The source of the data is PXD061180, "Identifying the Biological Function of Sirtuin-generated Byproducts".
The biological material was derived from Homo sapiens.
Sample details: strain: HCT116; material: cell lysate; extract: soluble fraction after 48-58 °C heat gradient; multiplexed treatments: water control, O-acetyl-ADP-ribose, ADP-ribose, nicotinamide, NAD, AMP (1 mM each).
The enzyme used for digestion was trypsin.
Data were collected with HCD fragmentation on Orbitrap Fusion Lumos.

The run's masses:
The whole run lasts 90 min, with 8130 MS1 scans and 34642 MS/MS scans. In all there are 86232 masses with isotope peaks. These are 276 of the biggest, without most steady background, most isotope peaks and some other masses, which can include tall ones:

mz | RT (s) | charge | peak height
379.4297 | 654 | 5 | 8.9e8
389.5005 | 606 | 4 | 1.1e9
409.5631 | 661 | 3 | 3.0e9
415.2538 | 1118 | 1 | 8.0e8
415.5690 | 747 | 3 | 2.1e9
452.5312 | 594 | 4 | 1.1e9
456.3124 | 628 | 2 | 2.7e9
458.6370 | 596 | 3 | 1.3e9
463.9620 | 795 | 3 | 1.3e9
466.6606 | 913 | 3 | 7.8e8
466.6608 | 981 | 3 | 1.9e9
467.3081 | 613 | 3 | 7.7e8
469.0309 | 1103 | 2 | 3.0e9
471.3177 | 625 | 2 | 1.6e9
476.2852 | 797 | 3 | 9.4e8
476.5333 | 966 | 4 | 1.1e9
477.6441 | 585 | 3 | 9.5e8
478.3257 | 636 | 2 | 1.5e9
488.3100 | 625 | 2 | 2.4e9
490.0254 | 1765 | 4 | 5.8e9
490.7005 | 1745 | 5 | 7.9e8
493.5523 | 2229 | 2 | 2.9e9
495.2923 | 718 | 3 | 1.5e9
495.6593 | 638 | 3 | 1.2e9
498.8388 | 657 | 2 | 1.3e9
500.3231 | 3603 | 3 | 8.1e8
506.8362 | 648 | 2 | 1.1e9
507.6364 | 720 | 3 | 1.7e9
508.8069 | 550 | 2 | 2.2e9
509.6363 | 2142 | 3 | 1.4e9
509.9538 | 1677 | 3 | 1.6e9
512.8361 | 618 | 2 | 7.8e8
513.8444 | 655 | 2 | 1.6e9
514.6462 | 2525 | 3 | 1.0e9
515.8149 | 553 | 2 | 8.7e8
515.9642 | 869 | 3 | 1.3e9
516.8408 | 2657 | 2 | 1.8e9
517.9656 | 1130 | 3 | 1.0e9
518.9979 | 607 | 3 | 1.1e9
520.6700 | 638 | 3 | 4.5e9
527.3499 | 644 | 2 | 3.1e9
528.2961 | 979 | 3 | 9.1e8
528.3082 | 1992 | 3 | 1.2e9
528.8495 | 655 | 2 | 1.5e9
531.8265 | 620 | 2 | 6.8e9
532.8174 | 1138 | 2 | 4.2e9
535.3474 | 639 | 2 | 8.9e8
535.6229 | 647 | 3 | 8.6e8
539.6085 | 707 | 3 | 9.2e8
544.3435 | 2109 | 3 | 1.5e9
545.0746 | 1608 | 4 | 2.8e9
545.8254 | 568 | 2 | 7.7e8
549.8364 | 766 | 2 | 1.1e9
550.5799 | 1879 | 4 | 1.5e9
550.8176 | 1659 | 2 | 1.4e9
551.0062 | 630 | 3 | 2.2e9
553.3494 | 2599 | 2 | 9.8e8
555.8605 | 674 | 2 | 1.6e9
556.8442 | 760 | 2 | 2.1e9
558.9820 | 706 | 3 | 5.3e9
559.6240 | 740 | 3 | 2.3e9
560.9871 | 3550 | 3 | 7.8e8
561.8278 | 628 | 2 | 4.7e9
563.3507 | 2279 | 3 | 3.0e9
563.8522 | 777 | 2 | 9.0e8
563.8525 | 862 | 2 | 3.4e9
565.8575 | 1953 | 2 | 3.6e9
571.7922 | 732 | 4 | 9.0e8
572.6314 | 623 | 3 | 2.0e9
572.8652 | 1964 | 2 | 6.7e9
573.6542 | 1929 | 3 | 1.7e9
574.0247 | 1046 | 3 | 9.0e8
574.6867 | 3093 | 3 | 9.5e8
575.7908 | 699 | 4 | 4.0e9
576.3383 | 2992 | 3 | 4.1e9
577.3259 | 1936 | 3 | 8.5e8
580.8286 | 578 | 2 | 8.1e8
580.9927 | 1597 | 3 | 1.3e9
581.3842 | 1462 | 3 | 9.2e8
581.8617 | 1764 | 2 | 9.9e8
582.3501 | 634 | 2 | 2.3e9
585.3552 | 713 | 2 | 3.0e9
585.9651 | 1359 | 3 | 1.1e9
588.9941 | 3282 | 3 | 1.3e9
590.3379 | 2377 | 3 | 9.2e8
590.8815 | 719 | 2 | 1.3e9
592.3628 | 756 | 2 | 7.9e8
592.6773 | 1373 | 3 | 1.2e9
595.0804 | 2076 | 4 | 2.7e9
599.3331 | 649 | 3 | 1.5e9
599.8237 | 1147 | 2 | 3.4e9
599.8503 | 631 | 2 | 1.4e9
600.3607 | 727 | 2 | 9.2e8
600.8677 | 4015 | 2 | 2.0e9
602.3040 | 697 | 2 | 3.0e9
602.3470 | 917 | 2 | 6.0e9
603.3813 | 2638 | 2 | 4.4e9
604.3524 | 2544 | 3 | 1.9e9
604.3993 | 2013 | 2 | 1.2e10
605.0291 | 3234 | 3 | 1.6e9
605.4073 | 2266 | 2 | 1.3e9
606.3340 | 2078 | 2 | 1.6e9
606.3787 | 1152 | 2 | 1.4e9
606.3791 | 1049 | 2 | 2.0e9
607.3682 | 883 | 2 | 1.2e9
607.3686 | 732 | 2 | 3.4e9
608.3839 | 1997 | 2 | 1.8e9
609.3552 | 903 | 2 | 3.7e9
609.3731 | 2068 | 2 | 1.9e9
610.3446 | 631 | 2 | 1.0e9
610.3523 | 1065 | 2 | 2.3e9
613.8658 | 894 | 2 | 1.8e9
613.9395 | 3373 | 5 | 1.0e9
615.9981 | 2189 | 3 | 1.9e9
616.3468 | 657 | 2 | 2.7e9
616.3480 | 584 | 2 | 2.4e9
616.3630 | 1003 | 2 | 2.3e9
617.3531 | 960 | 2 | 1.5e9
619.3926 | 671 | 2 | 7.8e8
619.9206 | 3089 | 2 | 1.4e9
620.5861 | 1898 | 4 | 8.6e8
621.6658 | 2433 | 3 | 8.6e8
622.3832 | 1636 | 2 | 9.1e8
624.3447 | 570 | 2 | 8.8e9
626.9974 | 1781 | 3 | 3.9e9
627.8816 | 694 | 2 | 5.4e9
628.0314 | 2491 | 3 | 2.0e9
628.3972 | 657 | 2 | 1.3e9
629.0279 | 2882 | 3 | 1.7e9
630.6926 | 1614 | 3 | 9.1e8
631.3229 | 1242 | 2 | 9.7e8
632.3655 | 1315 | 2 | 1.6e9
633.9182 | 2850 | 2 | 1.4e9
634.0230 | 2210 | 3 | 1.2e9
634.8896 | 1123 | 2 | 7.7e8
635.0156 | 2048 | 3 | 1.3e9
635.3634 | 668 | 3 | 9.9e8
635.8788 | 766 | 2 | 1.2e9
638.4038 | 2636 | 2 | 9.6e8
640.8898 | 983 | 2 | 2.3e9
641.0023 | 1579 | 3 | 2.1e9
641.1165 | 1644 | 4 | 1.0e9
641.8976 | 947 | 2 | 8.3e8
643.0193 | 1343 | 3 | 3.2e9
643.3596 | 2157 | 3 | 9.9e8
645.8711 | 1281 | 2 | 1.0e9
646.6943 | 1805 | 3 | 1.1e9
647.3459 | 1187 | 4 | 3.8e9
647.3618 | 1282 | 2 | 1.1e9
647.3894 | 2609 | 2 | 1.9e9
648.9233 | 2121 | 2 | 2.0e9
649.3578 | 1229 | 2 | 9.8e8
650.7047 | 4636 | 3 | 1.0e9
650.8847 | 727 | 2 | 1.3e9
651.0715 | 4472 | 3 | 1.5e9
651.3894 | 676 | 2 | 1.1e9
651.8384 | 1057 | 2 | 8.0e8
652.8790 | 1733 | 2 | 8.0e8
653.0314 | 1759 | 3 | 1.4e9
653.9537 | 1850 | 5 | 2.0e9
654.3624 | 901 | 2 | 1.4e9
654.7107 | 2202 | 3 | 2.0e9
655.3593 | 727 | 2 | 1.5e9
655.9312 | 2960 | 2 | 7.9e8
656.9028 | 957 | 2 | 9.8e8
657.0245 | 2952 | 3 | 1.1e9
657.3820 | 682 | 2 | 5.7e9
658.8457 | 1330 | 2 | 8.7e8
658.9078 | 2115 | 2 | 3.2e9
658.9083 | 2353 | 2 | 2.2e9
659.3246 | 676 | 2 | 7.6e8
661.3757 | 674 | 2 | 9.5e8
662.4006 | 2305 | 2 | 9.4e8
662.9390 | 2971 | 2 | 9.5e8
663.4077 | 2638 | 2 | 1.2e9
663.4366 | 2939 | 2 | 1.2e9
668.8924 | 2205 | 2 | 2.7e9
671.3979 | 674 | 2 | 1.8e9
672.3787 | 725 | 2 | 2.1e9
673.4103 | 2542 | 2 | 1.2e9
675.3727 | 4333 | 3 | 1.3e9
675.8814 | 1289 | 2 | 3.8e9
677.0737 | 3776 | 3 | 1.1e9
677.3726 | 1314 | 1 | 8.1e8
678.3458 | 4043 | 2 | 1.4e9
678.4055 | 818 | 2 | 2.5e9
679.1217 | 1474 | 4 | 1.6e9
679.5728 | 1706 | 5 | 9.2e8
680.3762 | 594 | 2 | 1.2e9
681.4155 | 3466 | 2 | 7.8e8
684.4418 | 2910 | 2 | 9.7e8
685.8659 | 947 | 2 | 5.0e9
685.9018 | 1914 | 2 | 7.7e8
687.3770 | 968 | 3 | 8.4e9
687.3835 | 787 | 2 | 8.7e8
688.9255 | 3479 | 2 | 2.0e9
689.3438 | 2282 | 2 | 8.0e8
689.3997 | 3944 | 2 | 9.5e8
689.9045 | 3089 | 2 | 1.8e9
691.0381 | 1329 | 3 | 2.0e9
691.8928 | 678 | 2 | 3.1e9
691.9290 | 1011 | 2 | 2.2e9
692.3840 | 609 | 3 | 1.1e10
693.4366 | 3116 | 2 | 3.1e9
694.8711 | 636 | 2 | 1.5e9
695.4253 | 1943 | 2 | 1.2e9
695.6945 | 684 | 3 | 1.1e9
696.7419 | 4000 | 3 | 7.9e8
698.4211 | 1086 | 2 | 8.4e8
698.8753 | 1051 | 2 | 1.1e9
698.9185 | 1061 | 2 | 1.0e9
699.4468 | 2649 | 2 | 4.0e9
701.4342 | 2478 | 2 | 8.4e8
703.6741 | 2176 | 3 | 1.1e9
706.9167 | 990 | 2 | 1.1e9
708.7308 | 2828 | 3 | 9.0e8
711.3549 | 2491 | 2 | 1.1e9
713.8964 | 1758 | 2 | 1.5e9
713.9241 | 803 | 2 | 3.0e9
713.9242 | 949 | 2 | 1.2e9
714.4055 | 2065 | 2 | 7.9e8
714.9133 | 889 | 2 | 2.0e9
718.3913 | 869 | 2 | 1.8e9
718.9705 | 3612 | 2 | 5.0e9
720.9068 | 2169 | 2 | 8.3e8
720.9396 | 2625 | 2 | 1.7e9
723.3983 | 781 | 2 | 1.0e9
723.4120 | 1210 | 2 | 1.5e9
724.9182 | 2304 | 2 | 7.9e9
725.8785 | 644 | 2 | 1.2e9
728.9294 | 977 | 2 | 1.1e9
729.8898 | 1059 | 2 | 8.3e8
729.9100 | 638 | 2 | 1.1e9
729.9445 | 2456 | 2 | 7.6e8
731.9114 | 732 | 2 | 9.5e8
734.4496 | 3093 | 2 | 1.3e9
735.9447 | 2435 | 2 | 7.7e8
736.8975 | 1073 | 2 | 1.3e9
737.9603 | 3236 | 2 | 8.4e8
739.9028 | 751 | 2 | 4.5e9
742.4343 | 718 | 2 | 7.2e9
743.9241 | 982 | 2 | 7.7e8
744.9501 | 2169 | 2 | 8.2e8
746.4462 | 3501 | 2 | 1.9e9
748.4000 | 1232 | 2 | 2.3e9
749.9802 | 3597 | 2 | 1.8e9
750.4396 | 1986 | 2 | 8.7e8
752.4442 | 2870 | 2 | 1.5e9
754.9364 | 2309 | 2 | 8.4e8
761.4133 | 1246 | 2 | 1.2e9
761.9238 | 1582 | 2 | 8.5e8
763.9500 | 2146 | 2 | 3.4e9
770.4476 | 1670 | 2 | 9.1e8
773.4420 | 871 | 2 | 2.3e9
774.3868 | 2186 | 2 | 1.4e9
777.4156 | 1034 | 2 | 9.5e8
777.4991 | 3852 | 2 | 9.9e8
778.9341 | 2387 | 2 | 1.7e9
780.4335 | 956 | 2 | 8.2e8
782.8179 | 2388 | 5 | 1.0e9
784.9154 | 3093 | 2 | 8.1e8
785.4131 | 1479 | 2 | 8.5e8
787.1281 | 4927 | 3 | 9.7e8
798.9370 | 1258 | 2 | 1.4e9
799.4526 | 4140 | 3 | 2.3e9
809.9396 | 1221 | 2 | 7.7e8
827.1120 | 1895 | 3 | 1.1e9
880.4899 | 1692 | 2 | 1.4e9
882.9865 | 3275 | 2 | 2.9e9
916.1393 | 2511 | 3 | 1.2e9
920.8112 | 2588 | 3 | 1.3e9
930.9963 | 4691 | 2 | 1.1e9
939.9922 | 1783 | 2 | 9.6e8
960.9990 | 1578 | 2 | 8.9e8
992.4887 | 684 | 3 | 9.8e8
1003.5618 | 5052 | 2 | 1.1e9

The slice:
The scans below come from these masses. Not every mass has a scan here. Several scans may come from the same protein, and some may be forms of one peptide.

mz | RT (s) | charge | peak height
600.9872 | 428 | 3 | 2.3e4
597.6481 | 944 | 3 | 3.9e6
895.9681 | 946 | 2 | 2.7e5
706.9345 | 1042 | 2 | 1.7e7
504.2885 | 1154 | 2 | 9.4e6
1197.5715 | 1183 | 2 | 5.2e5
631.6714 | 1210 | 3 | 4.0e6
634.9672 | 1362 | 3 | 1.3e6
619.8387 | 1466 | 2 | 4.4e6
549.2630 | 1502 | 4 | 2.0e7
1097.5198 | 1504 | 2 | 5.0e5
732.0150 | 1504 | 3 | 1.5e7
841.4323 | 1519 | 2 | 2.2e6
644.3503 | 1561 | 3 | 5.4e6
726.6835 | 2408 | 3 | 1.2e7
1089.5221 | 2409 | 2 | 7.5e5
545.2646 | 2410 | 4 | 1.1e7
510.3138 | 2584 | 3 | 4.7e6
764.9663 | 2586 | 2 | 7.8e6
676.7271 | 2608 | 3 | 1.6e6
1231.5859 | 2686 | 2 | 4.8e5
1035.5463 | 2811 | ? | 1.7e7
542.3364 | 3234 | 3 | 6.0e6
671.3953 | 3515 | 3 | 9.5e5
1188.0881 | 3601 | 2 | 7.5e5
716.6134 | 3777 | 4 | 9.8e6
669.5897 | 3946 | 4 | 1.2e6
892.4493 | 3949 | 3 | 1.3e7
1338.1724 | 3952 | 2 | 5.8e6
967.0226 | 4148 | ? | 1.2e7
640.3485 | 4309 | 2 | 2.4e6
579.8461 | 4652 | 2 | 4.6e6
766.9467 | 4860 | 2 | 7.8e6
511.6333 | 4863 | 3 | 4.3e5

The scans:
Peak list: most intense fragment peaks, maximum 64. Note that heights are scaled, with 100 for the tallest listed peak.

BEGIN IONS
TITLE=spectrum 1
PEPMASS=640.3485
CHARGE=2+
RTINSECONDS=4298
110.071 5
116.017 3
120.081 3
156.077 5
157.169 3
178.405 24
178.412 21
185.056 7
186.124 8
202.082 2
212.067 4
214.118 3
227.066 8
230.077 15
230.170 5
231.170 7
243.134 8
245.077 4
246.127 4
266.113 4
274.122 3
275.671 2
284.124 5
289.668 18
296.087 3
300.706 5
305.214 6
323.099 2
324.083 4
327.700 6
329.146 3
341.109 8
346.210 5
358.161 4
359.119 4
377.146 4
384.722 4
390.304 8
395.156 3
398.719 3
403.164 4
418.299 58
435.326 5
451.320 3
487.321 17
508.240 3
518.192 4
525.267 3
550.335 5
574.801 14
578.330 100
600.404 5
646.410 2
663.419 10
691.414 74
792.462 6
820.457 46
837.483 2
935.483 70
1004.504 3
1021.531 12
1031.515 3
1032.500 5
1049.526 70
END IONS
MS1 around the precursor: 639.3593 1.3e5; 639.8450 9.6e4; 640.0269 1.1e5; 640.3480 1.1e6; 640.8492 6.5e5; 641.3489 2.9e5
ID: (tmtpro)-IC(cam)LEDNVL
Confidence: 0.99
Next best: none in contention
Protein: Protein FAM3C (FAM3C, Q92520)
Peak annotations: internal-NV-CO (186.124) | internal-DN-CO (202.082) | internal-NV (214.118) | internal-ED-H2O (227.066) | internal-DN (230.077) | y2 (231.170) | internal-LE (243.134) | internal-ED (245.077) | internal-C(cam)L-CO (246.127) | internal-C(cam)L (274.122) | cleaved tag (305.214) | internal-DNV (329.146) | internal-EDN-H2O (341.109) | internal-LED (358.161) | internal-EDN (359.119) | a1 (390.304) | internal-C(cam)LE (403.164) | b1 (418.299) | internal-C(cam)LED (518.192) | a2 (550.335) | b2 (578.330) | a3 (663.419) | b3 (691.414) | a4 (792.462) | b4 (820.457) | b5 (935.483) | a6 (1021.531) | b6-H2O (1031.515) | b6-NH3 (1032.500) | b6 (1049.526)

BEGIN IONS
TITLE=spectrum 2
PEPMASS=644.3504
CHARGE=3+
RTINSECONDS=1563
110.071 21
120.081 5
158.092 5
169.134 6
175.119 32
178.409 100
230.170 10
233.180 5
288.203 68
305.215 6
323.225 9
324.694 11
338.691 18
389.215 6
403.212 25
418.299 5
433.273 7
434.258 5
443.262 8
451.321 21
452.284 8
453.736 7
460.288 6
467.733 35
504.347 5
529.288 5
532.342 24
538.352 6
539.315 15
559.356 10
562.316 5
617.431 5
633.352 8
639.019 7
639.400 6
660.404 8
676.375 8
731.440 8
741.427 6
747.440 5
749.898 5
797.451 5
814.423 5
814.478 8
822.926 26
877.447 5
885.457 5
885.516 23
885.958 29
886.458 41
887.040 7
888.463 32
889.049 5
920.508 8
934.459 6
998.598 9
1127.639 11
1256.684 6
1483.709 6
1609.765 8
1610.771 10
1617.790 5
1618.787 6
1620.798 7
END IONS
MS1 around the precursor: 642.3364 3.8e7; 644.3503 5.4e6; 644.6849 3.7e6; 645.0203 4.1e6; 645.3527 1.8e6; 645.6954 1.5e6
ID: no confident match

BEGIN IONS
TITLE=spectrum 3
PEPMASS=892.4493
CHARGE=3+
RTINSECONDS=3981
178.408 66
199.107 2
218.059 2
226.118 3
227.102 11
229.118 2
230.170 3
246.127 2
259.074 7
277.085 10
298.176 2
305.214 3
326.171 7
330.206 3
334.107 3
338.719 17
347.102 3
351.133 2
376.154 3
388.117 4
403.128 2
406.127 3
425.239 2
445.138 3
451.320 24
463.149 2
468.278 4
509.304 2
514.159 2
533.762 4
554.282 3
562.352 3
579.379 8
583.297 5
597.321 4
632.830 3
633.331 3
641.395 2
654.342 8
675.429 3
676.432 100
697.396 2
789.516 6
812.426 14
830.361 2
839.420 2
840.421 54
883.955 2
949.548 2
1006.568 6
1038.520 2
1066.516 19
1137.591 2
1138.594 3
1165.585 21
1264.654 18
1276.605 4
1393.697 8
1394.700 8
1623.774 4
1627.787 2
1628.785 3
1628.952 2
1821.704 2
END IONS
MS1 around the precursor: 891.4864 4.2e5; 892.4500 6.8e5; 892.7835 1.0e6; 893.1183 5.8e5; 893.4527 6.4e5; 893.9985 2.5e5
ID: (tmtpro)-YEGWPEVVEM(ox)EGC(cam)IPQK(tmtpro)
Confidence: 0.99
Next best: none in contention
Protein: Protein FAM3C (FAM3C, Q92520)
Peak annotations: internal-PE-CO (199.107) | internal-GC(cam) (218.059) | internal-PQ (226.118) | internal-PE (227.102) | internal-EV (229.118) | internal-EM(ox)-H2O (259.074) | internal-EM(ox) (277.085) | cleaved tag (305.214) | internal-PEV (326.171) | y3-NH3^2 (330.206) | internal-M(ox)EG (334.107) | y3^2 (338.719) | internal-EGC(cam) (347.102) | internal-VEM(ox) (376.154) | internal-EM(ox)E-H2O (388.117) | internal-EM(ox)E (406.127) | internal-PEVV (425.239) | y1 (451.320) | internal-EM(ox)EG (463.149) | b1 (468.278) | internal-PEVVE (554.282) | y2-NH3 (562.352) | y2 (579.379) | b2 (597.321) | b3 (654.342) | y3 (676.432) | y4 (789.516) | a4 (812.426) | b4 (840.421) | y5 (949.548) | y6 (1006.568) | a6 (1038.520) | b6 (1066.516) | a7 (1137.591) | a7 13C (1138.594) | b7 (1165.585) | b8 (1264.654) | b9 (1393.697) | b9 13C (1394.700)

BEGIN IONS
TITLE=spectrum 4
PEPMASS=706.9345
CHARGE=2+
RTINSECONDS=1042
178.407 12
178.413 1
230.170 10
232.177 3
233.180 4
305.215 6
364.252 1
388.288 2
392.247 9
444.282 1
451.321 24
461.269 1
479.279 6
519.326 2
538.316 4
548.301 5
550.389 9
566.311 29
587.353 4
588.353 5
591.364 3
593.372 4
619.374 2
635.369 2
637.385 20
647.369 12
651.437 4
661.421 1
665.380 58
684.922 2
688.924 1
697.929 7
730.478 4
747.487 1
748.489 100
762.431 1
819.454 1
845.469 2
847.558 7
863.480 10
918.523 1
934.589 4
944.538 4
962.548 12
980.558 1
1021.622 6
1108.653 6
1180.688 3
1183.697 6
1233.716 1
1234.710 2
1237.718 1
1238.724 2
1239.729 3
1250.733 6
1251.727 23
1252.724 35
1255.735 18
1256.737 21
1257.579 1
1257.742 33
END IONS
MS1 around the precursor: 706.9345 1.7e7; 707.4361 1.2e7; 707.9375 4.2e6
ID: (tmtpro)-SSSVPTVK(tmtpro)
Confidence: 0.99
Next best: none in contention
Protein: Methylmalonate-semialdehyde/malonate-semialdehyde dehydrogenase [acylating], mitochondrial (ALDH6A1, Q02252)
Peak annotations: cleaved tag (305.215) | a1 (364.252) | b1 (392.247) | y1 (451.321) | b2-H2O (461.269) | b2 (479.279) | a3 (538.316) | b3-H2O (548.301) | y2 (550.389) | b3 (566.311) | a4 (637.385) | b4-H2O (647.369) | y3 (651.437) | b4 (665.380) | precursor-H2O^2 (697.929) | y4-H2O (730.478) | y4 (748.489) | b5 (762.431) | b6-H2O (845.469) | y5 (847.558) | b6 (863.480) | y6 (934.589) | b7-H2O (944.538) | b7 (962.548) | y7 (1021.622)

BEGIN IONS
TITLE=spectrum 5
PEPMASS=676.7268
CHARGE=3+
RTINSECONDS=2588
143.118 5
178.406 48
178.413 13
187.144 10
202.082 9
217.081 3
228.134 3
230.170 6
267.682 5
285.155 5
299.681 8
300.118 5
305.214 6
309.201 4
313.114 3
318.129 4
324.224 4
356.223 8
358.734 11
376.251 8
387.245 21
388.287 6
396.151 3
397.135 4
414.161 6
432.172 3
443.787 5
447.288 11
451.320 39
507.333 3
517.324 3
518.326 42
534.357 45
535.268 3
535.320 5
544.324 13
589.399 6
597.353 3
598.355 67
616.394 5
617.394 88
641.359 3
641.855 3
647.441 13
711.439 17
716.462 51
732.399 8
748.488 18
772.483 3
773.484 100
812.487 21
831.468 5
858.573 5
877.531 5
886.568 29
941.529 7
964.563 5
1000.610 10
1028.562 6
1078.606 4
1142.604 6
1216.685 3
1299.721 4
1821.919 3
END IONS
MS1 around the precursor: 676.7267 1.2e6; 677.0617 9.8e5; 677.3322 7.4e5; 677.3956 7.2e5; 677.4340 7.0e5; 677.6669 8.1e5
ID: (tmtpro)-AAAVVGINSETIM(ox)K(tmtpro)
Confidence: 0.99
Next best: none in contention
Protein: Bifunctional methylenetetrahydrofolate dehydrogenase/cyclohydrolase, mitochondrial (MTHFD2, P13995)
Peak annotations: internal-NS (202.082) | internal-SE (217.081) | internal-IN (228.134) | y2-CH4SO^2 (267.682) | internal-GIN (285.155) | y2^2 (299.681) | internal-SET-H2O (300.118) | cleaved tag (305.214) | internal-SET (318.129) | y3-CH4SO^2 (324.224) | y3^2 (356.223) | b1 (376.251) | internal-NSET (432.172) | b2 (447.288) | y1 (451.320) | b3 (518.326) | y2-CH4SO (534.357) | a4 (589.399) | y2 (598.355) | b4 (617.394) | y3-CH4SO (647.441) | y3 (711.439) | b5 (716.462) | y4-CH4SO (748.488) | b6 (773.484) | y4 (812.487) | a7 (858.573) | y5-CH4SO (877.531) | b7 (886.568) | y5 (941.529) | y6-CH4SO (964.563) | b8 (1000.610) | y6 (1028.562) | y7-CH4SO (1078.606) | y7 (1142.604) | b10 (1216.685) | b11-H2O (1299.721)

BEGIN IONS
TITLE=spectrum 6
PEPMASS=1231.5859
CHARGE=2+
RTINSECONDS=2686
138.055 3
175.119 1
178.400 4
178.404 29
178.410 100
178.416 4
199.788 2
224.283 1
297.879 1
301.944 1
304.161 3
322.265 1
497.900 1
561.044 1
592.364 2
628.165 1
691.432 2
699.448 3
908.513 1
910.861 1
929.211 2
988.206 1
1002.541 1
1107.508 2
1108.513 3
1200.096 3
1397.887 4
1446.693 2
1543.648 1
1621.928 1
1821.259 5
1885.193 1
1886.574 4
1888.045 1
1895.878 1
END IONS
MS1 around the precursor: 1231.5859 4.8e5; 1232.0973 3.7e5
ID: unassigned

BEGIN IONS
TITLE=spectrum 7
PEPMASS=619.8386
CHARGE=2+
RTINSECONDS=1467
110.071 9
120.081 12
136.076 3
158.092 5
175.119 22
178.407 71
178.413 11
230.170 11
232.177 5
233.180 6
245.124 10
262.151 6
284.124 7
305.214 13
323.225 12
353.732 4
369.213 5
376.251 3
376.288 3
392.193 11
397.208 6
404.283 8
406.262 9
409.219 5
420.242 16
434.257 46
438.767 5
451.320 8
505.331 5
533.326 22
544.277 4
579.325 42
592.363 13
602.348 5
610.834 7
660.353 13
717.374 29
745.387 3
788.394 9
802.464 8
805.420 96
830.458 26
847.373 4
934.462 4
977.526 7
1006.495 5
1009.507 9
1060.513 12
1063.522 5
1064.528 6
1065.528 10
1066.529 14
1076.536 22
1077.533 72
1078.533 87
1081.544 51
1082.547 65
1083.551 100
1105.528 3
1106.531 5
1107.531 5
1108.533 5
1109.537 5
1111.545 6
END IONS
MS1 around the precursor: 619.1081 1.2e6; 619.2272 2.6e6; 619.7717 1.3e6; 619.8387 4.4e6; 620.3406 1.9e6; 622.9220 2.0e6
ID: (tmtpro)-EPEGIFSR
Confidence: 0.99
Next best: none in contention
Protein: Large ribosomal subunit protein bL20m (MRPL20, Q9BYC9)
Peak annotations: imm(F) (120.081) | y1-NH3 (158.092) | y1 (175.119) | y2-NH3 (245.124) | y2 (262.151) | internal-PEG (284.124) | cleaved tag (305.214) | y3-NH3 (392.193) | internal-PEGI (397.208) | a1 (406.262) | y3 (409.219) | b1 (434.257) | internal-PEGIF (544.277) | y5 (579.325) | precursor-H2O^2 (610.834) | b3 (660.353) | b4 (717.374) | y7-NH3 (788.394) | a5 (802.464) | y7 (805.420) | b5 (830.458) | b6 (977.526)

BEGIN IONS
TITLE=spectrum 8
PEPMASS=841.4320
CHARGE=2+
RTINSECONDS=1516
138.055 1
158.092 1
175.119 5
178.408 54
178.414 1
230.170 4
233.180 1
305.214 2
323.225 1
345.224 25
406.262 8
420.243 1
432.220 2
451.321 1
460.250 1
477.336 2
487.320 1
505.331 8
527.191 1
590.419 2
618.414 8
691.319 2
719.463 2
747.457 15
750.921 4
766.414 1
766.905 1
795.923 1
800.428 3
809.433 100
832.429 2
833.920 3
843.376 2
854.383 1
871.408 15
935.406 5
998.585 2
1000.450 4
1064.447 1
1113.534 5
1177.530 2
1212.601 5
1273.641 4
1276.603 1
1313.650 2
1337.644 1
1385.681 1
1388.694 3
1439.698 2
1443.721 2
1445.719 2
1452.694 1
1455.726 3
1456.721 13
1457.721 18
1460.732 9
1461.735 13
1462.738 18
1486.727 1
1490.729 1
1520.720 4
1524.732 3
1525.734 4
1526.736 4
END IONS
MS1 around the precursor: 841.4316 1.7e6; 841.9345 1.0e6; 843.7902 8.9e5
ID: (tmtpro)-TVIEPM(ox)AC(cam)DGLR
Confidence: 0.99
Next best: none in contention
Protein: Plasma membrane calcium-transporting ATPase 4 (ATP2B4, P23634)
Peak annotations: y1-NH3 (158.092) | y1 (175.119) | cleaved tag (305.214) | y3 (345.224) | b1 (406.262) | y4 (460.250) | a2 (477.336) | b2-H2O (487.320) | b2 (505.331) | a3 (590.419) | b3 (618.414) | y6 (691.319) | a4 (719.463) | b4 (747.457) | precursor-CH4SO^2 (809.433) | precursor-H2O^2 (832.429) | y8-CH4SO (871.408) | y8 (935.406) | b7-CH4SO (998.585) | y9-CH4SO (1000.450) | y9 (1064.447) | y10-CH4SO (1113.534) | y10 (1177.530) | y11-CH4SO (1212.601) | b9-CH4SO (1273.641) | y11 (1276.603) | b9 (1337.644)

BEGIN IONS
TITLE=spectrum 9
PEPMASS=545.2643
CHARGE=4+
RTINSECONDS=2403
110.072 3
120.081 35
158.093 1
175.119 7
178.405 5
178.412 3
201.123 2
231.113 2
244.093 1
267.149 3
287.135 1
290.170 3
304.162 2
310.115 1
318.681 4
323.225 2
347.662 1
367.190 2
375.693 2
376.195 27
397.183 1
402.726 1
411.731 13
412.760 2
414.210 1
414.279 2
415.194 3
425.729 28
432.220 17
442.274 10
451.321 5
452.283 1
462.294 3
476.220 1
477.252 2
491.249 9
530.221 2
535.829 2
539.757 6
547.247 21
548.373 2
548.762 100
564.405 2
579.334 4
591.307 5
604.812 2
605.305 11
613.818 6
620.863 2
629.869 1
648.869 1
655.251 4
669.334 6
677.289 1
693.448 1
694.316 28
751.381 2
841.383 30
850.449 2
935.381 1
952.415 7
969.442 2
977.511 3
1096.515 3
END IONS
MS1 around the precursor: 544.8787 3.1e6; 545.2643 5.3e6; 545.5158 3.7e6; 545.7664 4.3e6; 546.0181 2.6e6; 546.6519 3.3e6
ID: (tmtpro)-HHGDVMDLQFFDQER
Confidence: 0.99
Next best: none in contention
Protein: Nucleoporin Nup43 (NUP43, Q8NFH3)
Peak annotations: imm(H) (110.072) | imm(F) (120.081) | y1-NH3 (158.093) | y1 (175.119) | internal-DQ (244.093) | y2-NH3 (287.135) | b2^2 (290.170) | y2 (304.162) | internal-HGD (310.115) | b3^2 (318.681) | y5^2 (347.662) | b4-H2O^2 (367.190) | b4^2 (376.195) | y3-H2O (414.210) | a1 (414.279) | y3-NH3 (415.194) | b5^2 (425.729) | y3 (432.220) | b1 (442.274) | y7-H2O^2 (476.220) | b6^2 (491.249) | y4-NH3 (530.221) | b7-H2O^2 (539.757) | y4 (547.247) | b7^2 (548.762) | b2 (579.334) | b8^2 (605.305) | b9^2 (669.334) | y5-NH3 (677.289) | y5 (694.316) | b4 (751.381) | y6 (841.383) | b5 (850.449) | y7-NH3 (952.415) | y7 (969.442) | b7 (1096.515)

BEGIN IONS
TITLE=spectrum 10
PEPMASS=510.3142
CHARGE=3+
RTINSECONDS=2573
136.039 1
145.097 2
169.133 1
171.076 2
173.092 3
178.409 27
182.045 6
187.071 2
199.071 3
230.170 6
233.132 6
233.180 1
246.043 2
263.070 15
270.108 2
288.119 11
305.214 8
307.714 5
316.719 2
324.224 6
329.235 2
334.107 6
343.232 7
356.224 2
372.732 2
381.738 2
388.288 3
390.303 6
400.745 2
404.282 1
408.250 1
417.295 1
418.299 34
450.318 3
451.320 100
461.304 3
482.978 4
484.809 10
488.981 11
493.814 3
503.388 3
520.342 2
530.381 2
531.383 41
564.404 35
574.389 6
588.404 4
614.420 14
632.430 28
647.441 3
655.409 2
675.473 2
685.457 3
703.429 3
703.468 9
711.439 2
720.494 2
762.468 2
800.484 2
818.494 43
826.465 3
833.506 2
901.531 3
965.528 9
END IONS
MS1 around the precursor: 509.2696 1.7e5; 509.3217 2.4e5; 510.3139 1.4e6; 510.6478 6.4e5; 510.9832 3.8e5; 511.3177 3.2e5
ID: (tmtpro)-LITADM(ox)IK(tmtpro)
Confidence: 0.99
Next best: none in contention
Protein: Bifunctional methylenetetrahydrofolate dehydrogenase/cyclohydrolase, mitochondrial (MTHFD2, P13995)
Peak annotations: internal-TA-CO (145.097) | internal-TA (173.092) | internal-AD (187.071) | internal-DM(ox) (263.070) | internal-TAD-H2O (270.108) | internal-TAD (288.119) | cleaved tag (305.214) | y3-CH4SO^2 (324.224) | internal-ADM(ox) (334.107) | y3^2 (356.224) | a1 (390.303) | b1 (418.299) | y1 (451.320) | precursor-CH4SO^3 (488.981) | a2 (503.388) | b2 (531.383) | y2 (564.404) | b3-H2O (614.420) | b3 (632.430) | y3-CH4SO (647.441) | a4 (675.473) | b4-H2O (685.457) | b4 (703.468) | y3 (711.439) | y4-CH4SO (762.468) | b5-H2O (800.484) | b5 (818.494) | y4 (826.465) | y5-CH4SO (833.506) | b6-CH4SO (901.531) | b6 (965.528)

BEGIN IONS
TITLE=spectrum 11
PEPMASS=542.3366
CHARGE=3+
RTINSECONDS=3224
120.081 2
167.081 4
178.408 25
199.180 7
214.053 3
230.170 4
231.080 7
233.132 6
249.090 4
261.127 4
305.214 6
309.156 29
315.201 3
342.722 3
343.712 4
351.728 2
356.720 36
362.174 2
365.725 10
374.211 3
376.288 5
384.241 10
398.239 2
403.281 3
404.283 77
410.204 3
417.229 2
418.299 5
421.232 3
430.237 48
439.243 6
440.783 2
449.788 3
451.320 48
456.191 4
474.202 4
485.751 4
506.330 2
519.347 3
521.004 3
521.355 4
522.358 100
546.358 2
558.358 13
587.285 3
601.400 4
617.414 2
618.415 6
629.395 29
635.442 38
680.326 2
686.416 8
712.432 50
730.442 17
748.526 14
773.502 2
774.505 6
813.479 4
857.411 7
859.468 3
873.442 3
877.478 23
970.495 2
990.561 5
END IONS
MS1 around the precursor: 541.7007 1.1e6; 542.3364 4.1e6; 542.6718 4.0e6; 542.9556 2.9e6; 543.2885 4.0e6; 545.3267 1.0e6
ID: (tmtpro)-VPGATM(ox)LLAK(tmtpro)
Confidence: 0.99
Next best: none in contention
Protein: Methylmalonate-semialdehyde/malonate-semialdehyde dehydrogenase [acylating], mitochondrial (ALDH6A1, Q02252)
Peak annotations: internal-TM(ox)-H2O (231.080) | internal-M(ox)L-CO (233.132) | internal-TM(ox) (249.090) | internal-M(ox)L (261.127) | cleaved tag (305.214) | internal-TM(ox)L (362.174) | internal-M(ox)LL (374.211) | a1 (376.288) | b1 (404.283) | y1 (451.320) | internal-PGATM(ox) (474.202) | precursor-CH4SO^3 (521.004) | y2 (522.358) | b3 (558.358) | internal-PGATM(ox)L (587.285) | a4 (601.400) | y3-NH3 (618.415) | b4 (629.395) | y3 (635.442) | b5-H2O (712.432) | b5 (730.442) | y4 (748.526) | b6-CH4SO (813.479) | b6-H2O (859.468) | b6 (877.478) | b7 (990.561)

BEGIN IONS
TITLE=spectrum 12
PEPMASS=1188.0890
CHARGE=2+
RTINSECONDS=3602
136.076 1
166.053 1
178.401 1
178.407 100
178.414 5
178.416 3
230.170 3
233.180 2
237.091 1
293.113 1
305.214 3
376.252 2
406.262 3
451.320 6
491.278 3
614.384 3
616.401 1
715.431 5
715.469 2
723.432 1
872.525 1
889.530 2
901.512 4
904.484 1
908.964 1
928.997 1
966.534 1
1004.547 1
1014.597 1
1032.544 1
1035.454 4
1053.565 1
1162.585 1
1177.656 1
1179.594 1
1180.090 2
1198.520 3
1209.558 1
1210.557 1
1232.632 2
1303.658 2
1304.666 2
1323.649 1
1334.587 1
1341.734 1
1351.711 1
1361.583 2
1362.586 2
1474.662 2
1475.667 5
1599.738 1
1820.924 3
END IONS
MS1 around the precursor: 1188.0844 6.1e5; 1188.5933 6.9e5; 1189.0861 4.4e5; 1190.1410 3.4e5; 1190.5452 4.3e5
ID: (tmtpro)-ADENGEDYYLWTYK(tmtpro)
Confidence: 0.99
Next best: none in contention
Protein: Transmembrane 9 superfamily member 3 (TM9SF3, Q9HD45)
Peak annotations: imm(Y) (136.076) | cleaved tag (305.214) | b1 (376.252) | y1 (451.320) | b2 (491.278) | y2 (614.384) | y3 (715.431) | y4 (901.512) | y5 (1014.597) | b7 (1035.454) | y6 (1177.656) | b8 (1198.520) | b9 (1361.583) | b9 13C (1362.586) | b10 (1474.662)

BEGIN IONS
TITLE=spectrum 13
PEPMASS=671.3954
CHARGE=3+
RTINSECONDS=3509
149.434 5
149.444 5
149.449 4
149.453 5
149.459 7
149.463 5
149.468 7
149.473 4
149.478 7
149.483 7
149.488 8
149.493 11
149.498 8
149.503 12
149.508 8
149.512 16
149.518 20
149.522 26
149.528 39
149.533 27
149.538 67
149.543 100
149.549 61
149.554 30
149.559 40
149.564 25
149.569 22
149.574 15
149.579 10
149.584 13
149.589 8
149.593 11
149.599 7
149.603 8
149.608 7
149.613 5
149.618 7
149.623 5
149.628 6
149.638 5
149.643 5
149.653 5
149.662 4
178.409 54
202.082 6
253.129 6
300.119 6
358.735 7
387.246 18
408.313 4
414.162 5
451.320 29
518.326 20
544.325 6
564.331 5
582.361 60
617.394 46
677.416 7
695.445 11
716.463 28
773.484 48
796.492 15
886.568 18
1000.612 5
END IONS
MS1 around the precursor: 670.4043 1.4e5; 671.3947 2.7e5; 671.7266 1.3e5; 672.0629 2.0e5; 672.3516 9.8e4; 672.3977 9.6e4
Relative to scan 5, the neutral mass is about 15.99 Da lighter. The peaks in common include scan 5's b3, b4, b5, b6, b7, b8 and y1. Shifted by that mass: scan 5's y2 to 582.361, y3 to 695.445, y4 to 796.492.
ID: (tmtpro)-AAAVVGINSETIMK(tmtpro)
Confidence: 0.99
Next best: none in contention
Protein: Bifunctional methylenetetrahydrofolate dehydrogenase/cyclohydrolase, mitochondrial (MTHFD2, P13995)
Peak annotations: y1 (451.320) | b3 (518.326) | y2 (582.361) | b4 (617.394) | y3 (695.445) | b5 (716.463) | b6 (773.484) | y4 (796.492) | b7 (886.568) | b8 (1000.612)

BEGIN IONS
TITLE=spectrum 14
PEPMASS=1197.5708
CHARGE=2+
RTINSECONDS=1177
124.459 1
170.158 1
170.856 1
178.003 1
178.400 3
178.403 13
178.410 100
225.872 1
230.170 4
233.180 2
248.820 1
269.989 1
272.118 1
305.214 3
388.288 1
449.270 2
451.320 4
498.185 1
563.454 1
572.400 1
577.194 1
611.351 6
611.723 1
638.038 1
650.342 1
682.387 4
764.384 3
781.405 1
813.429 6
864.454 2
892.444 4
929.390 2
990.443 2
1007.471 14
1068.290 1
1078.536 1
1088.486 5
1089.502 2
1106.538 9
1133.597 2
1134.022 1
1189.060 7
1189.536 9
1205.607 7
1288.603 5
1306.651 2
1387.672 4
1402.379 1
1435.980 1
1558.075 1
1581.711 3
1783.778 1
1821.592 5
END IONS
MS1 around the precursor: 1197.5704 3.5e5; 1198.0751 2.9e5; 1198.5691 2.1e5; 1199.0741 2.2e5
ID: (tmtpro)-GSSNNQDVVTC(cam)DMAC(cam)K(tmtpro)
Confidence: 0.99
Next best: none in contention
Protein: Transmembrane protein 214 (TMEM214, Q6NUQ4)
Peak annotations: cleaved tag (305.214) | b2 (449.270) | y1 (451.320) | y2 (611.351) | b4 (650.342) | y3 (682.387) | b5 (764.384) | y4 (813.429) | a6 (864.454) | b6 (892.444) | b7-NH3 (990.443) | b7 (1007.471) | y6 (1088.486) | b8 (1106.538) | precursor-NH3^2 (1189.060) | y7 (1189.536) | b9 (1205.607) | y8 (1288.603) | b10 (1306.651) | y9 (1387.672) | b12 (1581.711) | b14 (1783.778)

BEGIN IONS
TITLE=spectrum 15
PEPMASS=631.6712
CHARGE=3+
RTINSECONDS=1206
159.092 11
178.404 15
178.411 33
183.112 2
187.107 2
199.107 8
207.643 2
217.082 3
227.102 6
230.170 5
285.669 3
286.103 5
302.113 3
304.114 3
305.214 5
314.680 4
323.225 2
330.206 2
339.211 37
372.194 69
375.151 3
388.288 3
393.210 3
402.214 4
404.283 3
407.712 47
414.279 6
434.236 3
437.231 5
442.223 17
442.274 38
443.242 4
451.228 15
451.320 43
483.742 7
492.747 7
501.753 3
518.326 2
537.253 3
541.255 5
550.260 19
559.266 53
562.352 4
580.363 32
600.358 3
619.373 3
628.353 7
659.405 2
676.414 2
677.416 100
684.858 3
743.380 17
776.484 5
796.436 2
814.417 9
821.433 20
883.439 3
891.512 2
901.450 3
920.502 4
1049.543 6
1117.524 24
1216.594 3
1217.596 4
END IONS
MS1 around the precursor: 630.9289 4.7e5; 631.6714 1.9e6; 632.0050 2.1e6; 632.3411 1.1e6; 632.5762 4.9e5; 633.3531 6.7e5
ID: (tmtpro)-HWDASTDVPEK(tmtpro)
Confidence: 0.99
Next best: none in contention
Protein: Nucleoporin Nup43 (NUP43, Q8NFH3)
Peak annotations: imm(W) (159.092) | internal-PE-CO (199.107) | internal-TD (217.082) | internal-PE (227.102) | internal-STD-H2O (286.103) | internal-WD (302.113) | internal-STD (304.114) | cleaved tag (305.214) | b2^2 (314.680) | y3-H2O^2 (330.206) | y3^2 (339.211) | b3^2 (372.194) | internal-DAST (375.151) | b4^2 (407.712) | a1 (414.279) | b5-H2O^2 (442.223) | b1 (442.274) | b5^2 (451.228) | y1 (451.320) | b6-H2O^2 (492.747) | b6^2 (501.753) | b7-H2O^2 (550.260) | b7^2 (559.266) | y2-H2O (562.352) | y2 (580.363) | a2 (600.358) | b2 (628.353) | y3-H2O (659.405) | y3 (677.416) | b3 (743.380) | y4 (776.484) | b4 (814.417) | b5-H2O (883.439) | y5 (891.512) | b5 (901.450) | b7 (1117.524) | b8 (1216.594) | b8 13C (1217.596)

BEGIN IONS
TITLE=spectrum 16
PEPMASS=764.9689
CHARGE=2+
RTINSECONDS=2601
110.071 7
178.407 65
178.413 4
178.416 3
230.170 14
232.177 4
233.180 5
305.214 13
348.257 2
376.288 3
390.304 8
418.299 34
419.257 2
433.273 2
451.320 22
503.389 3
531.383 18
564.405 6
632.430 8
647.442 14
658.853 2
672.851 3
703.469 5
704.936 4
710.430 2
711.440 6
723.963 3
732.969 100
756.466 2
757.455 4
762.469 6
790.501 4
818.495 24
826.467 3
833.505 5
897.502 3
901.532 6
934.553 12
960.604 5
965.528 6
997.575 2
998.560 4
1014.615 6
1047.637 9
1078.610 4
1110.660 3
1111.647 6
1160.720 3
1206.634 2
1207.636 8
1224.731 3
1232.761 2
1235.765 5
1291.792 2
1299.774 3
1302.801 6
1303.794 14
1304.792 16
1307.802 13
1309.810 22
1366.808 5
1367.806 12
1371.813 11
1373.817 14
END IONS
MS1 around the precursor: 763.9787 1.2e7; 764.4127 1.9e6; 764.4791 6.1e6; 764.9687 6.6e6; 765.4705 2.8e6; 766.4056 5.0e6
Same neutral mass as scan 10, in a different charge state and at about the same time. Recurring here: scan 10's b3, b4, b5, b6, y1, y2, y3 and y4.
ID: (tmtpro)-LITADM(ox)IK(tmtpro)
Confidence: 0.99
Next best: none in contention
Protein: Bifunctional methylenetetrahydrofolate dehydrogenase/cyclohydrolase, mitochondrial (MTHFD2, P13995)
Peak annotations: cleaved tag (305.214) | a1 (390.304) | b1 (418.299) | y1 (451.320) | a2 (503.389) | b2 (531.383) | y2 (564.405) | b3 (632.430) | y3-CH4SO (647.442) | b4 (703.469) | y3 (711.440) | precursor-CH4SO^2 (732.969) | y4-CH4SO (762.469) | a5 (790.501) | b5 (818.495) | y4 (826.467) | y5-CH4SO (833.505) | y5 (897.502) | b6-CH4SO (901.532) | y6-CH4SO (934.553) | b6 (965.528) | y6 (998.560) | b7-CH4SO (1014.615) | y7-CH4SO (1047.637) | b7 (1078.610) | y7 (1111.647)

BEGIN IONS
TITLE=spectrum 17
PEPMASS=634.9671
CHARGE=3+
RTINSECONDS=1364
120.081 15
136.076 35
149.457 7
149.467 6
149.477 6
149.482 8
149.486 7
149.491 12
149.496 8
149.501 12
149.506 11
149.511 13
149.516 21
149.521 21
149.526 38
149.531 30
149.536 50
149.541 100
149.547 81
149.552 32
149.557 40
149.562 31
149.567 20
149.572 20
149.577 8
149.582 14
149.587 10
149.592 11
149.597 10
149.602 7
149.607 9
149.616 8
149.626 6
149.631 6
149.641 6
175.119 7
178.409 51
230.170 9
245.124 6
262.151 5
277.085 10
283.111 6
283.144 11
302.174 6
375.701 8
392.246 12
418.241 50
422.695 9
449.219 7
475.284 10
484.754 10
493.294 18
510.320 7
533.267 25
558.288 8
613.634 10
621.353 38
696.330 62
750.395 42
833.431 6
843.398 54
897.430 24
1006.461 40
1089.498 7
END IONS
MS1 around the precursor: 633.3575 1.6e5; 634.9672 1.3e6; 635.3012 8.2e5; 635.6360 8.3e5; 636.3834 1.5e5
ID: (tmtpro)-STQEM(ox)YFYDGVSR
Confidence: 0.99
Next best: none in contention
Protein: Glutamate-rich protein 1 (ERICH1, Q86X53)
Peak annotations: imm(F) (120.081) | imm(Y) (136.076) | y1 (175.119) | y2-NH3 (245.124) | y2 (262.151) | b1 (392.246) | y4 (418.241) | b2-H2O (475.284) | b2 (493.294) | y5 (533.267) | precursor-CH4SO^3 (613.634) | b3 (621.353) | y6 (696.330) | b4 (750.395) | b5-CH4SO (833.431) | y7 (843.398) | b5 (897.430) | y8 (1006.461) | y9-CH4SO (1089.498)

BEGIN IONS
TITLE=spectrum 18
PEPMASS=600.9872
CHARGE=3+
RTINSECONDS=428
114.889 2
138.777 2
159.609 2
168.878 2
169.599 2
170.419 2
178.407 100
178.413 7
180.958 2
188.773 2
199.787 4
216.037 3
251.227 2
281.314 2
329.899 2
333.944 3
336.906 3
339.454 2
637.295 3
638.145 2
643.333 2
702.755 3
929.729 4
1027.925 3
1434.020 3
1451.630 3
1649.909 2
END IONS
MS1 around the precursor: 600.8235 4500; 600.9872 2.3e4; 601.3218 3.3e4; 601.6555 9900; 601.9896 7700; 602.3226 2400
ID: none found

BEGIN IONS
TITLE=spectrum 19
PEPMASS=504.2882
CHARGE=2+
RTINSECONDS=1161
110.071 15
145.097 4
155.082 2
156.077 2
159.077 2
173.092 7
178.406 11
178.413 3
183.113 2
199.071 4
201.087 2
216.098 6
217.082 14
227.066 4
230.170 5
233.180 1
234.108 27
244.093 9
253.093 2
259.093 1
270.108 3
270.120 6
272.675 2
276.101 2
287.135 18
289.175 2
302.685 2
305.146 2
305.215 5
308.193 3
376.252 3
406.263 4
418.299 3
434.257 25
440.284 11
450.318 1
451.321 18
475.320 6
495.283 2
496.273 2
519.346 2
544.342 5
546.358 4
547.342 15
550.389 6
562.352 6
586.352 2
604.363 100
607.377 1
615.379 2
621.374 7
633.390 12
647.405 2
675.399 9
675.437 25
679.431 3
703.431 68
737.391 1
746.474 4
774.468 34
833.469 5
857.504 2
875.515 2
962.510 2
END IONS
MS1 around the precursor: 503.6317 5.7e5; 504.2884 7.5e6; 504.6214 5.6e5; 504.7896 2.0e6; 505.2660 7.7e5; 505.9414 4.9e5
ID: (tmtpro)-ELGVATN
Confidence: 0.95
Next best: none in contention
Protein: Bifunctional methylenetetrahydrofolate dehydrogenase/cyclohydrolase, mitochondrial (MTHFD2, P13995)
Peak annotations: internal-AT-CO (145.097) | internal-AT-H2O (155.082) | internal-AT (173.092) | y2-H2O (216.098) | y2-NH3 (217.082) | y2 (234.108) | y3-H2O (287.135) | y3 (305.146) | cleaved tag (305.215) | a1 (406.263) | b1 (434.257) | precursor-H2O^2 (495.283) | a2 (519.346) | b2 (547.342) | b3-H2O (586.352) | b3 (604.363) | a4 (675.437) | b4 (703.431) | a5 (746.474) | b5 (774.468) | b6-H2O (857.504) | b6 (875.515)
Further peaks fit a co-eluting peptide: (tmtpro)-AVSAAEEVK(tmtpro) [z=3] - y1 (451.321) | b2 (475.320) | y2 (550.389) | b3 (562.352) | b4 (633.390) | y3 (679.431) | b6 (833.469) | b7 (962.510)

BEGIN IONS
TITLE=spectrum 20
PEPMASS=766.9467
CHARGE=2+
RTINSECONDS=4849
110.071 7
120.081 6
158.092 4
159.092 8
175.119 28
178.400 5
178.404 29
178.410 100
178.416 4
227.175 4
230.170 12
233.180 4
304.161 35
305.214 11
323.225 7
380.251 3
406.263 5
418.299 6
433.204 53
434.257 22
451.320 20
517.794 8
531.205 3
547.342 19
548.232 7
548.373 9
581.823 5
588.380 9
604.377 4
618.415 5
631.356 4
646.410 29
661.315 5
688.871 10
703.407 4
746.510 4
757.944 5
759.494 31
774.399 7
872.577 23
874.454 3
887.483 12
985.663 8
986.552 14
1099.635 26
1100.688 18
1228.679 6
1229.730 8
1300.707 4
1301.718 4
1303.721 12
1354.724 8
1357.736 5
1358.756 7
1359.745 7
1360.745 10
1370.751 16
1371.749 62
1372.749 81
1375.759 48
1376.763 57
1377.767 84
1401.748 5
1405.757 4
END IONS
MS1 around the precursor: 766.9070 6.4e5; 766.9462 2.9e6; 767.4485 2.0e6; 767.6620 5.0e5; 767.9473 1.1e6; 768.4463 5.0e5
ID: (tmtpro)-ELVLLLDEER
Confidence: 0.99
Next best: none in contention
Protein: Coiled-coil domain-containing protein 85C (CCDC85C, A6NKD9)
Peak annotations: y1-NH3 (158.092) | y1 (175.119) | y2 (304.161) | cleaved tag (305.214) | a1 (406.263) | y3 (433.204) | b1 (434.257) | y4-NH3 (531.205) | b2 (547.342) | y4 (548.232) | a3 (618.415) | b3 (646.410) | y5 (661.315) | precursor-H2O^2 (757.944) | b4 (759.494) | y6 (774.399) | b5 (872.577) | y7 (887.483) | b6 (985.663) | y8 (986.552) | y9 (1099.635) | b7 (1100.688) | b8 (1229.730)

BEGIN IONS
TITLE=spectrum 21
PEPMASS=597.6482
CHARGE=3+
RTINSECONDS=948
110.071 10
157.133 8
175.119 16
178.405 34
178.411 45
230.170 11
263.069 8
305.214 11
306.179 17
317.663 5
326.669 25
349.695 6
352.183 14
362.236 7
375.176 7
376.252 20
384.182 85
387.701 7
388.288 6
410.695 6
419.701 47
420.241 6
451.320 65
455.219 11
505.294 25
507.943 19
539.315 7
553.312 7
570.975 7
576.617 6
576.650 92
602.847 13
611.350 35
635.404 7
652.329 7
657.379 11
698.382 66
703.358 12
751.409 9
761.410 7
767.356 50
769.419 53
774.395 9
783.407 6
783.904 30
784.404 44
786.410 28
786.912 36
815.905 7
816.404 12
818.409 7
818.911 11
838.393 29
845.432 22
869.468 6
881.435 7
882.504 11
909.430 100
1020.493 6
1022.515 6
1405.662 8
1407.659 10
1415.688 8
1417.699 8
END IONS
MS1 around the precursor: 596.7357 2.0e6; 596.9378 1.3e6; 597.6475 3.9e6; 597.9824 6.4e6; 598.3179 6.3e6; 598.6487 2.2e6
ID: (tmtpro)-AEM(ox)DAAIASC(cam)K(tmtpro)
Confidence: 0.99
Next best: none in contention
Protein: Methylmalonate-semialdehyde/malonate-semialdehyde dehydrogenase [acylating], mitochondrial (ALDH6A1, Q02252)
Peak annotations: cleaved tag (305.214) | y2^2 (306.179) | y3^2 (349.695) | b1 (376.252) | y1 (451.320) | b2 (505.294) | y2 (611.350) | b3 (652.329) | y3 (698.382) | b4-CH4SO (703.358) | y4-H2O (751.409) | b4 (767.356) | y4 (769.419) | b5-CH4SO (774.395) | b5 (838.393) | b6-CH4SO (845.432) | a6 (881.435) | y5 (882.504) | b6 (909.430) | b7 (1022.515) | y10 (1415.688)

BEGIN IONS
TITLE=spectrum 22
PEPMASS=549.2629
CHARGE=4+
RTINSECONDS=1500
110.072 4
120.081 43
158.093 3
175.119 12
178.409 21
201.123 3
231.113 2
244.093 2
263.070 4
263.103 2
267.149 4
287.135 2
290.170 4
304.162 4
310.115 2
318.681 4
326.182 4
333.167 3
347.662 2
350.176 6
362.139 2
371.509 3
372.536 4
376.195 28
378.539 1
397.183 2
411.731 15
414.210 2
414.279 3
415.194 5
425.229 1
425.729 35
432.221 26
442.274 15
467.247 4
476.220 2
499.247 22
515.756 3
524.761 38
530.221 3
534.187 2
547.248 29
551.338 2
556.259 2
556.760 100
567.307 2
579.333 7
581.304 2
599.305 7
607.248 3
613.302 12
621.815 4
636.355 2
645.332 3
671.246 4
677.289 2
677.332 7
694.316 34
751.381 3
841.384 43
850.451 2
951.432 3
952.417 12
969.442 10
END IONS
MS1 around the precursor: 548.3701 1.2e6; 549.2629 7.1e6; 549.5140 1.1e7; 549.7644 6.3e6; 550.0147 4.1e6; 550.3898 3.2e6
Relative to scan 9, this peptide measures about 15.99 Da heavier. Recurring here: that scan's y1, y2, y3, y4, y5, y5^2, y6 and y7. Moved by the same mass, divided by the ion's charge: scan 9's b6^2 to 499.247, b7^2 to 556.760, b8^2 to 613.302, b9^2 to 677.332.
ID: (tmtpro)-HHGDVM(ox)DLQFFDQER
Confidence: 0.99
Next best: none in contention
Protein: Nucleoporin Nup43 (NUP43, Q8NFH3)
Peak annotations: imm(H) (110.072) | imm(F) (120.081) | y1-NH3 (158.093) | y1 (175.119) | internal-DQ (244.093) | internal-M(ox)D (263.070) | internal-FD (263.103) | y2-NH3 (287.135) | b2^2 (290.170) | y2 (304.162) | internal-HGD (310.115) | b3^2 (318.681) | b6^3 (333.167) | y5^2 (347.662) | internal-DVM(ox) (362.139) | b7^3 (371.509) | b4^2 (376.195) | y3-H2O (414.210) | a1 (414.279) | y3-NH3 (415.194) | b5^2 (425.729) | y3 (432.221) | b1 (442.274) | y7-H2O^2 (476.220) | b6^2 (499.247) | y4-NH3 (530.221) | y4 (547.248) | a2 (551.338) | b7^2 (556.760) | b2 (579.333) | b8^2 (613.302) | b3 (636.355) | y5-NH3 (677.289) | b9^2 (677.332) | y5 (694.316) | b4 (751.381) | y6 (841.384) | b5 (850.451) | y7-H2O (951.432) | y7-NH3 (952.417) | y7 (969.442)

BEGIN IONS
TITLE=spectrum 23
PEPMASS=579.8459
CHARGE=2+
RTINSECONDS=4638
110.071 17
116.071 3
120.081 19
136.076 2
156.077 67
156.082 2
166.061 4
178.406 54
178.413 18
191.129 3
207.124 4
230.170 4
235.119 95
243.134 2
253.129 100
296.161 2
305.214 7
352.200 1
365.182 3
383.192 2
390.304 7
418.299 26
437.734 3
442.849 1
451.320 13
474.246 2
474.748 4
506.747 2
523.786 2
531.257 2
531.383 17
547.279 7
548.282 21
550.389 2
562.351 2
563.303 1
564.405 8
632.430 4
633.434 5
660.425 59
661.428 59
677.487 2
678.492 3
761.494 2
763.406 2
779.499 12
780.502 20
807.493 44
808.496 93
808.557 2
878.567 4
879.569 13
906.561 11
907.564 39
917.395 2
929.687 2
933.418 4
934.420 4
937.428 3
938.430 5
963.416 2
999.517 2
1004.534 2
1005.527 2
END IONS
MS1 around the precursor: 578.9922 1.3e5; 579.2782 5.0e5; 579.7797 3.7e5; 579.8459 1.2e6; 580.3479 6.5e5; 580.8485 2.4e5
ID: (tmtpro)-LLEFVPH
Confidence: 0.98
Next best: none in contention
Protein: Conserved oligomeric Golgi complex subunit 2 (COG2, Q14746)
Peak annotations: imm(H) (110.071) | imm(F) (120.081) | y1 (156.077) | y2-H2O (235.119) | internal-LE (243.134) | y2 (253.129) | cleaved tag (305.214) | y3 (352.200) | a1 (390.304) | b1 (418.299) | b2 (531.383) | a3 (632.430) | b3 (660.425) | a4 (779.499) | b4 (807.493) | a5 (878.567) | b5 (906.561)

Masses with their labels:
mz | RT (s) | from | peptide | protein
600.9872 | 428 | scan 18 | unknown | -
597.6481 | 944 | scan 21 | (tmtpro)-AEM(ox)DAAIASC(cam)K(tmtpro) | ALDH6A1
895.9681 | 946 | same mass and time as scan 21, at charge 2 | (tmtpro)-AEM(ox)DAAIASC(cam)K(tmtpro) | ALDH6A1
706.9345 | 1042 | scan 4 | (tmtpro)-SSSVPTVK(tmtpro) | ALDH6A1
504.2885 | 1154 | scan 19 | (tmtpro)-ELGVATN | MTHFD2
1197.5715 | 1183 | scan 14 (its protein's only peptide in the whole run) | (tmtpro)-GSSNNQDVVTC(cam)DMAC(cam)K(tmtpro) | TMEM214 (rests on one peptide)
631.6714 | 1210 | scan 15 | (tmtpro)-HWDASTDVPEK(tmtpro) | NUP43
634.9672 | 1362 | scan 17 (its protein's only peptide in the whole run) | (tmtpro)-STQEM(ox)YFYDGVSR | ERICH1 (rests on one peptide)
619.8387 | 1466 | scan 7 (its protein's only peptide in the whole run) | (tmtpro)-EPEGIFSR | MRPL20 (rests on one peptide)
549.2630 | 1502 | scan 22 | (tmtpro)-HHGDVM(ox)DLQFFDQER | NUP43
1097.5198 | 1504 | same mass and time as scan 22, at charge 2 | (tmtpro)-HHGDVM(ox)DLQFFDQER | NUP43
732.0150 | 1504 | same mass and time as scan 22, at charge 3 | (tmtpro)-HHGDVM(ox)DLQFFDQER | NUP43
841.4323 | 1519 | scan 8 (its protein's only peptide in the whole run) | (tmtpro)-TVIEPM(ox)AC(cam)DGLR | ATP2B4 (rests on one peptide)
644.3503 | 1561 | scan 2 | unknown | -
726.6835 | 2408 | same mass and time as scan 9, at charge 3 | (tmtpro)-HHGDVMDLQFFDQER | NUP43
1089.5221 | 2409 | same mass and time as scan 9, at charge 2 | (tmtpro)-HHGDVMDLQFFDQER | NUP43
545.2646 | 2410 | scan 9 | (tmtpro)-HHGDVMDLQFFDQER | NUP43
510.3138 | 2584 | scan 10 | (tmtpro)-LITADM(ox)IK(tmtpro) | MTHFD2
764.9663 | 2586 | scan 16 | (tmtpro)-LITADM(ox)IK(tmtpro) | MTHFD2
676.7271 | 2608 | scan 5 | (tmtpro)-AAAVVGINSETIM(ox)K(tmtpro) | MTHFD2
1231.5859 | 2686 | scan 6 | unknown | -
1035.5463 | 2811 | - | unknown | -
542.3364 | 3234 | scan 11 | (tmtpro)-VPGATM(ox)LLAK(tmtpro) | ALDH6A1
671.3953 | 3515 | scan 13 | (tmtpro)-AAAVVGINSETIMK(tmtpro) | MTHFD2
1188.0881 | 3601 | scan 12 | (tmtpro)-ADENGEDYYLWTYK(tmtpro) | TM9SF3
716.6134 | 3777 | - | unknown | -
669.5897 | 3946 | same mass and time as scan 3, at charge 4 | (tmtpro)-YEGWPEVVEM(ox)EGC(cam)IPQK(tmtpro) | FAM3C
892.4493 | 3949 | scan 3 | (tmtpro)-YEGWPEVVEM(ox)EGC(cam)IPQK(tmtpro) | FAM3C
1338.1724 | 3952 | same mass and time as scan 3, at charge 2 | (tmtpro)-YEGWPEVVEM(ox)EGC(cam)IPQK(tmtpro) | FAM3C
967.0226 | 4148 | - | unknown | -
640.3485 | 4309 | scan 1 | (tmtpro)-IC(cam)LEDNVL | FAM3C
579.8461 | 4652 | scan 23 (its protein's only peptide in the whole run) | (tmtpro)-LLEFVPH | COG2 (rests on one peptide)
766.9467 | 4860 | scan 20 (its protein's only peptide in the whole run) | (tmtpro)-ELVLLLDEER | CCDC85C (rests on one peptide)
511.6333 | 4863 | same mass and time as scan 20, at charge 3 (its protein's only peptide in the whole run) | (tmtpro)-ELVLLLDEER | CCDC85C (rests on one peptide)

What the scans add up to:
- Scans 1 and 3: 2 peptides of Protein FAM3C (FAM3C, Q92520). These scans cover residues 85-92 and 209-225 of its 227 residues.
- Scans 4, 11 and 21: 3 peptides of Methylmalonate-semialdehyde/malonate-semialdehyde dehydrogenase [acylating], mitochondrial (ALDH6A1, Q02252). These scans cover residues 34-41, 77-87 and 214-223 of its 535 residues.
- Scans 5, 10, 13, 16 and 19: 3 peptides of Bifunctional methylenetetrahydrofolate dehydrogenase/cyclohydrolase, mitochondrial (MTHFD2, P13995). These scans cover residues 91-104, 259-266 and 344-350 of its 350 residues.
- Scans 9, 15 and 22: 2 peptides of Nucleoporin Nup43 (NUP43, Q8NFH3). These scans cover residues 73-87 and 288-298 of its 380 residues.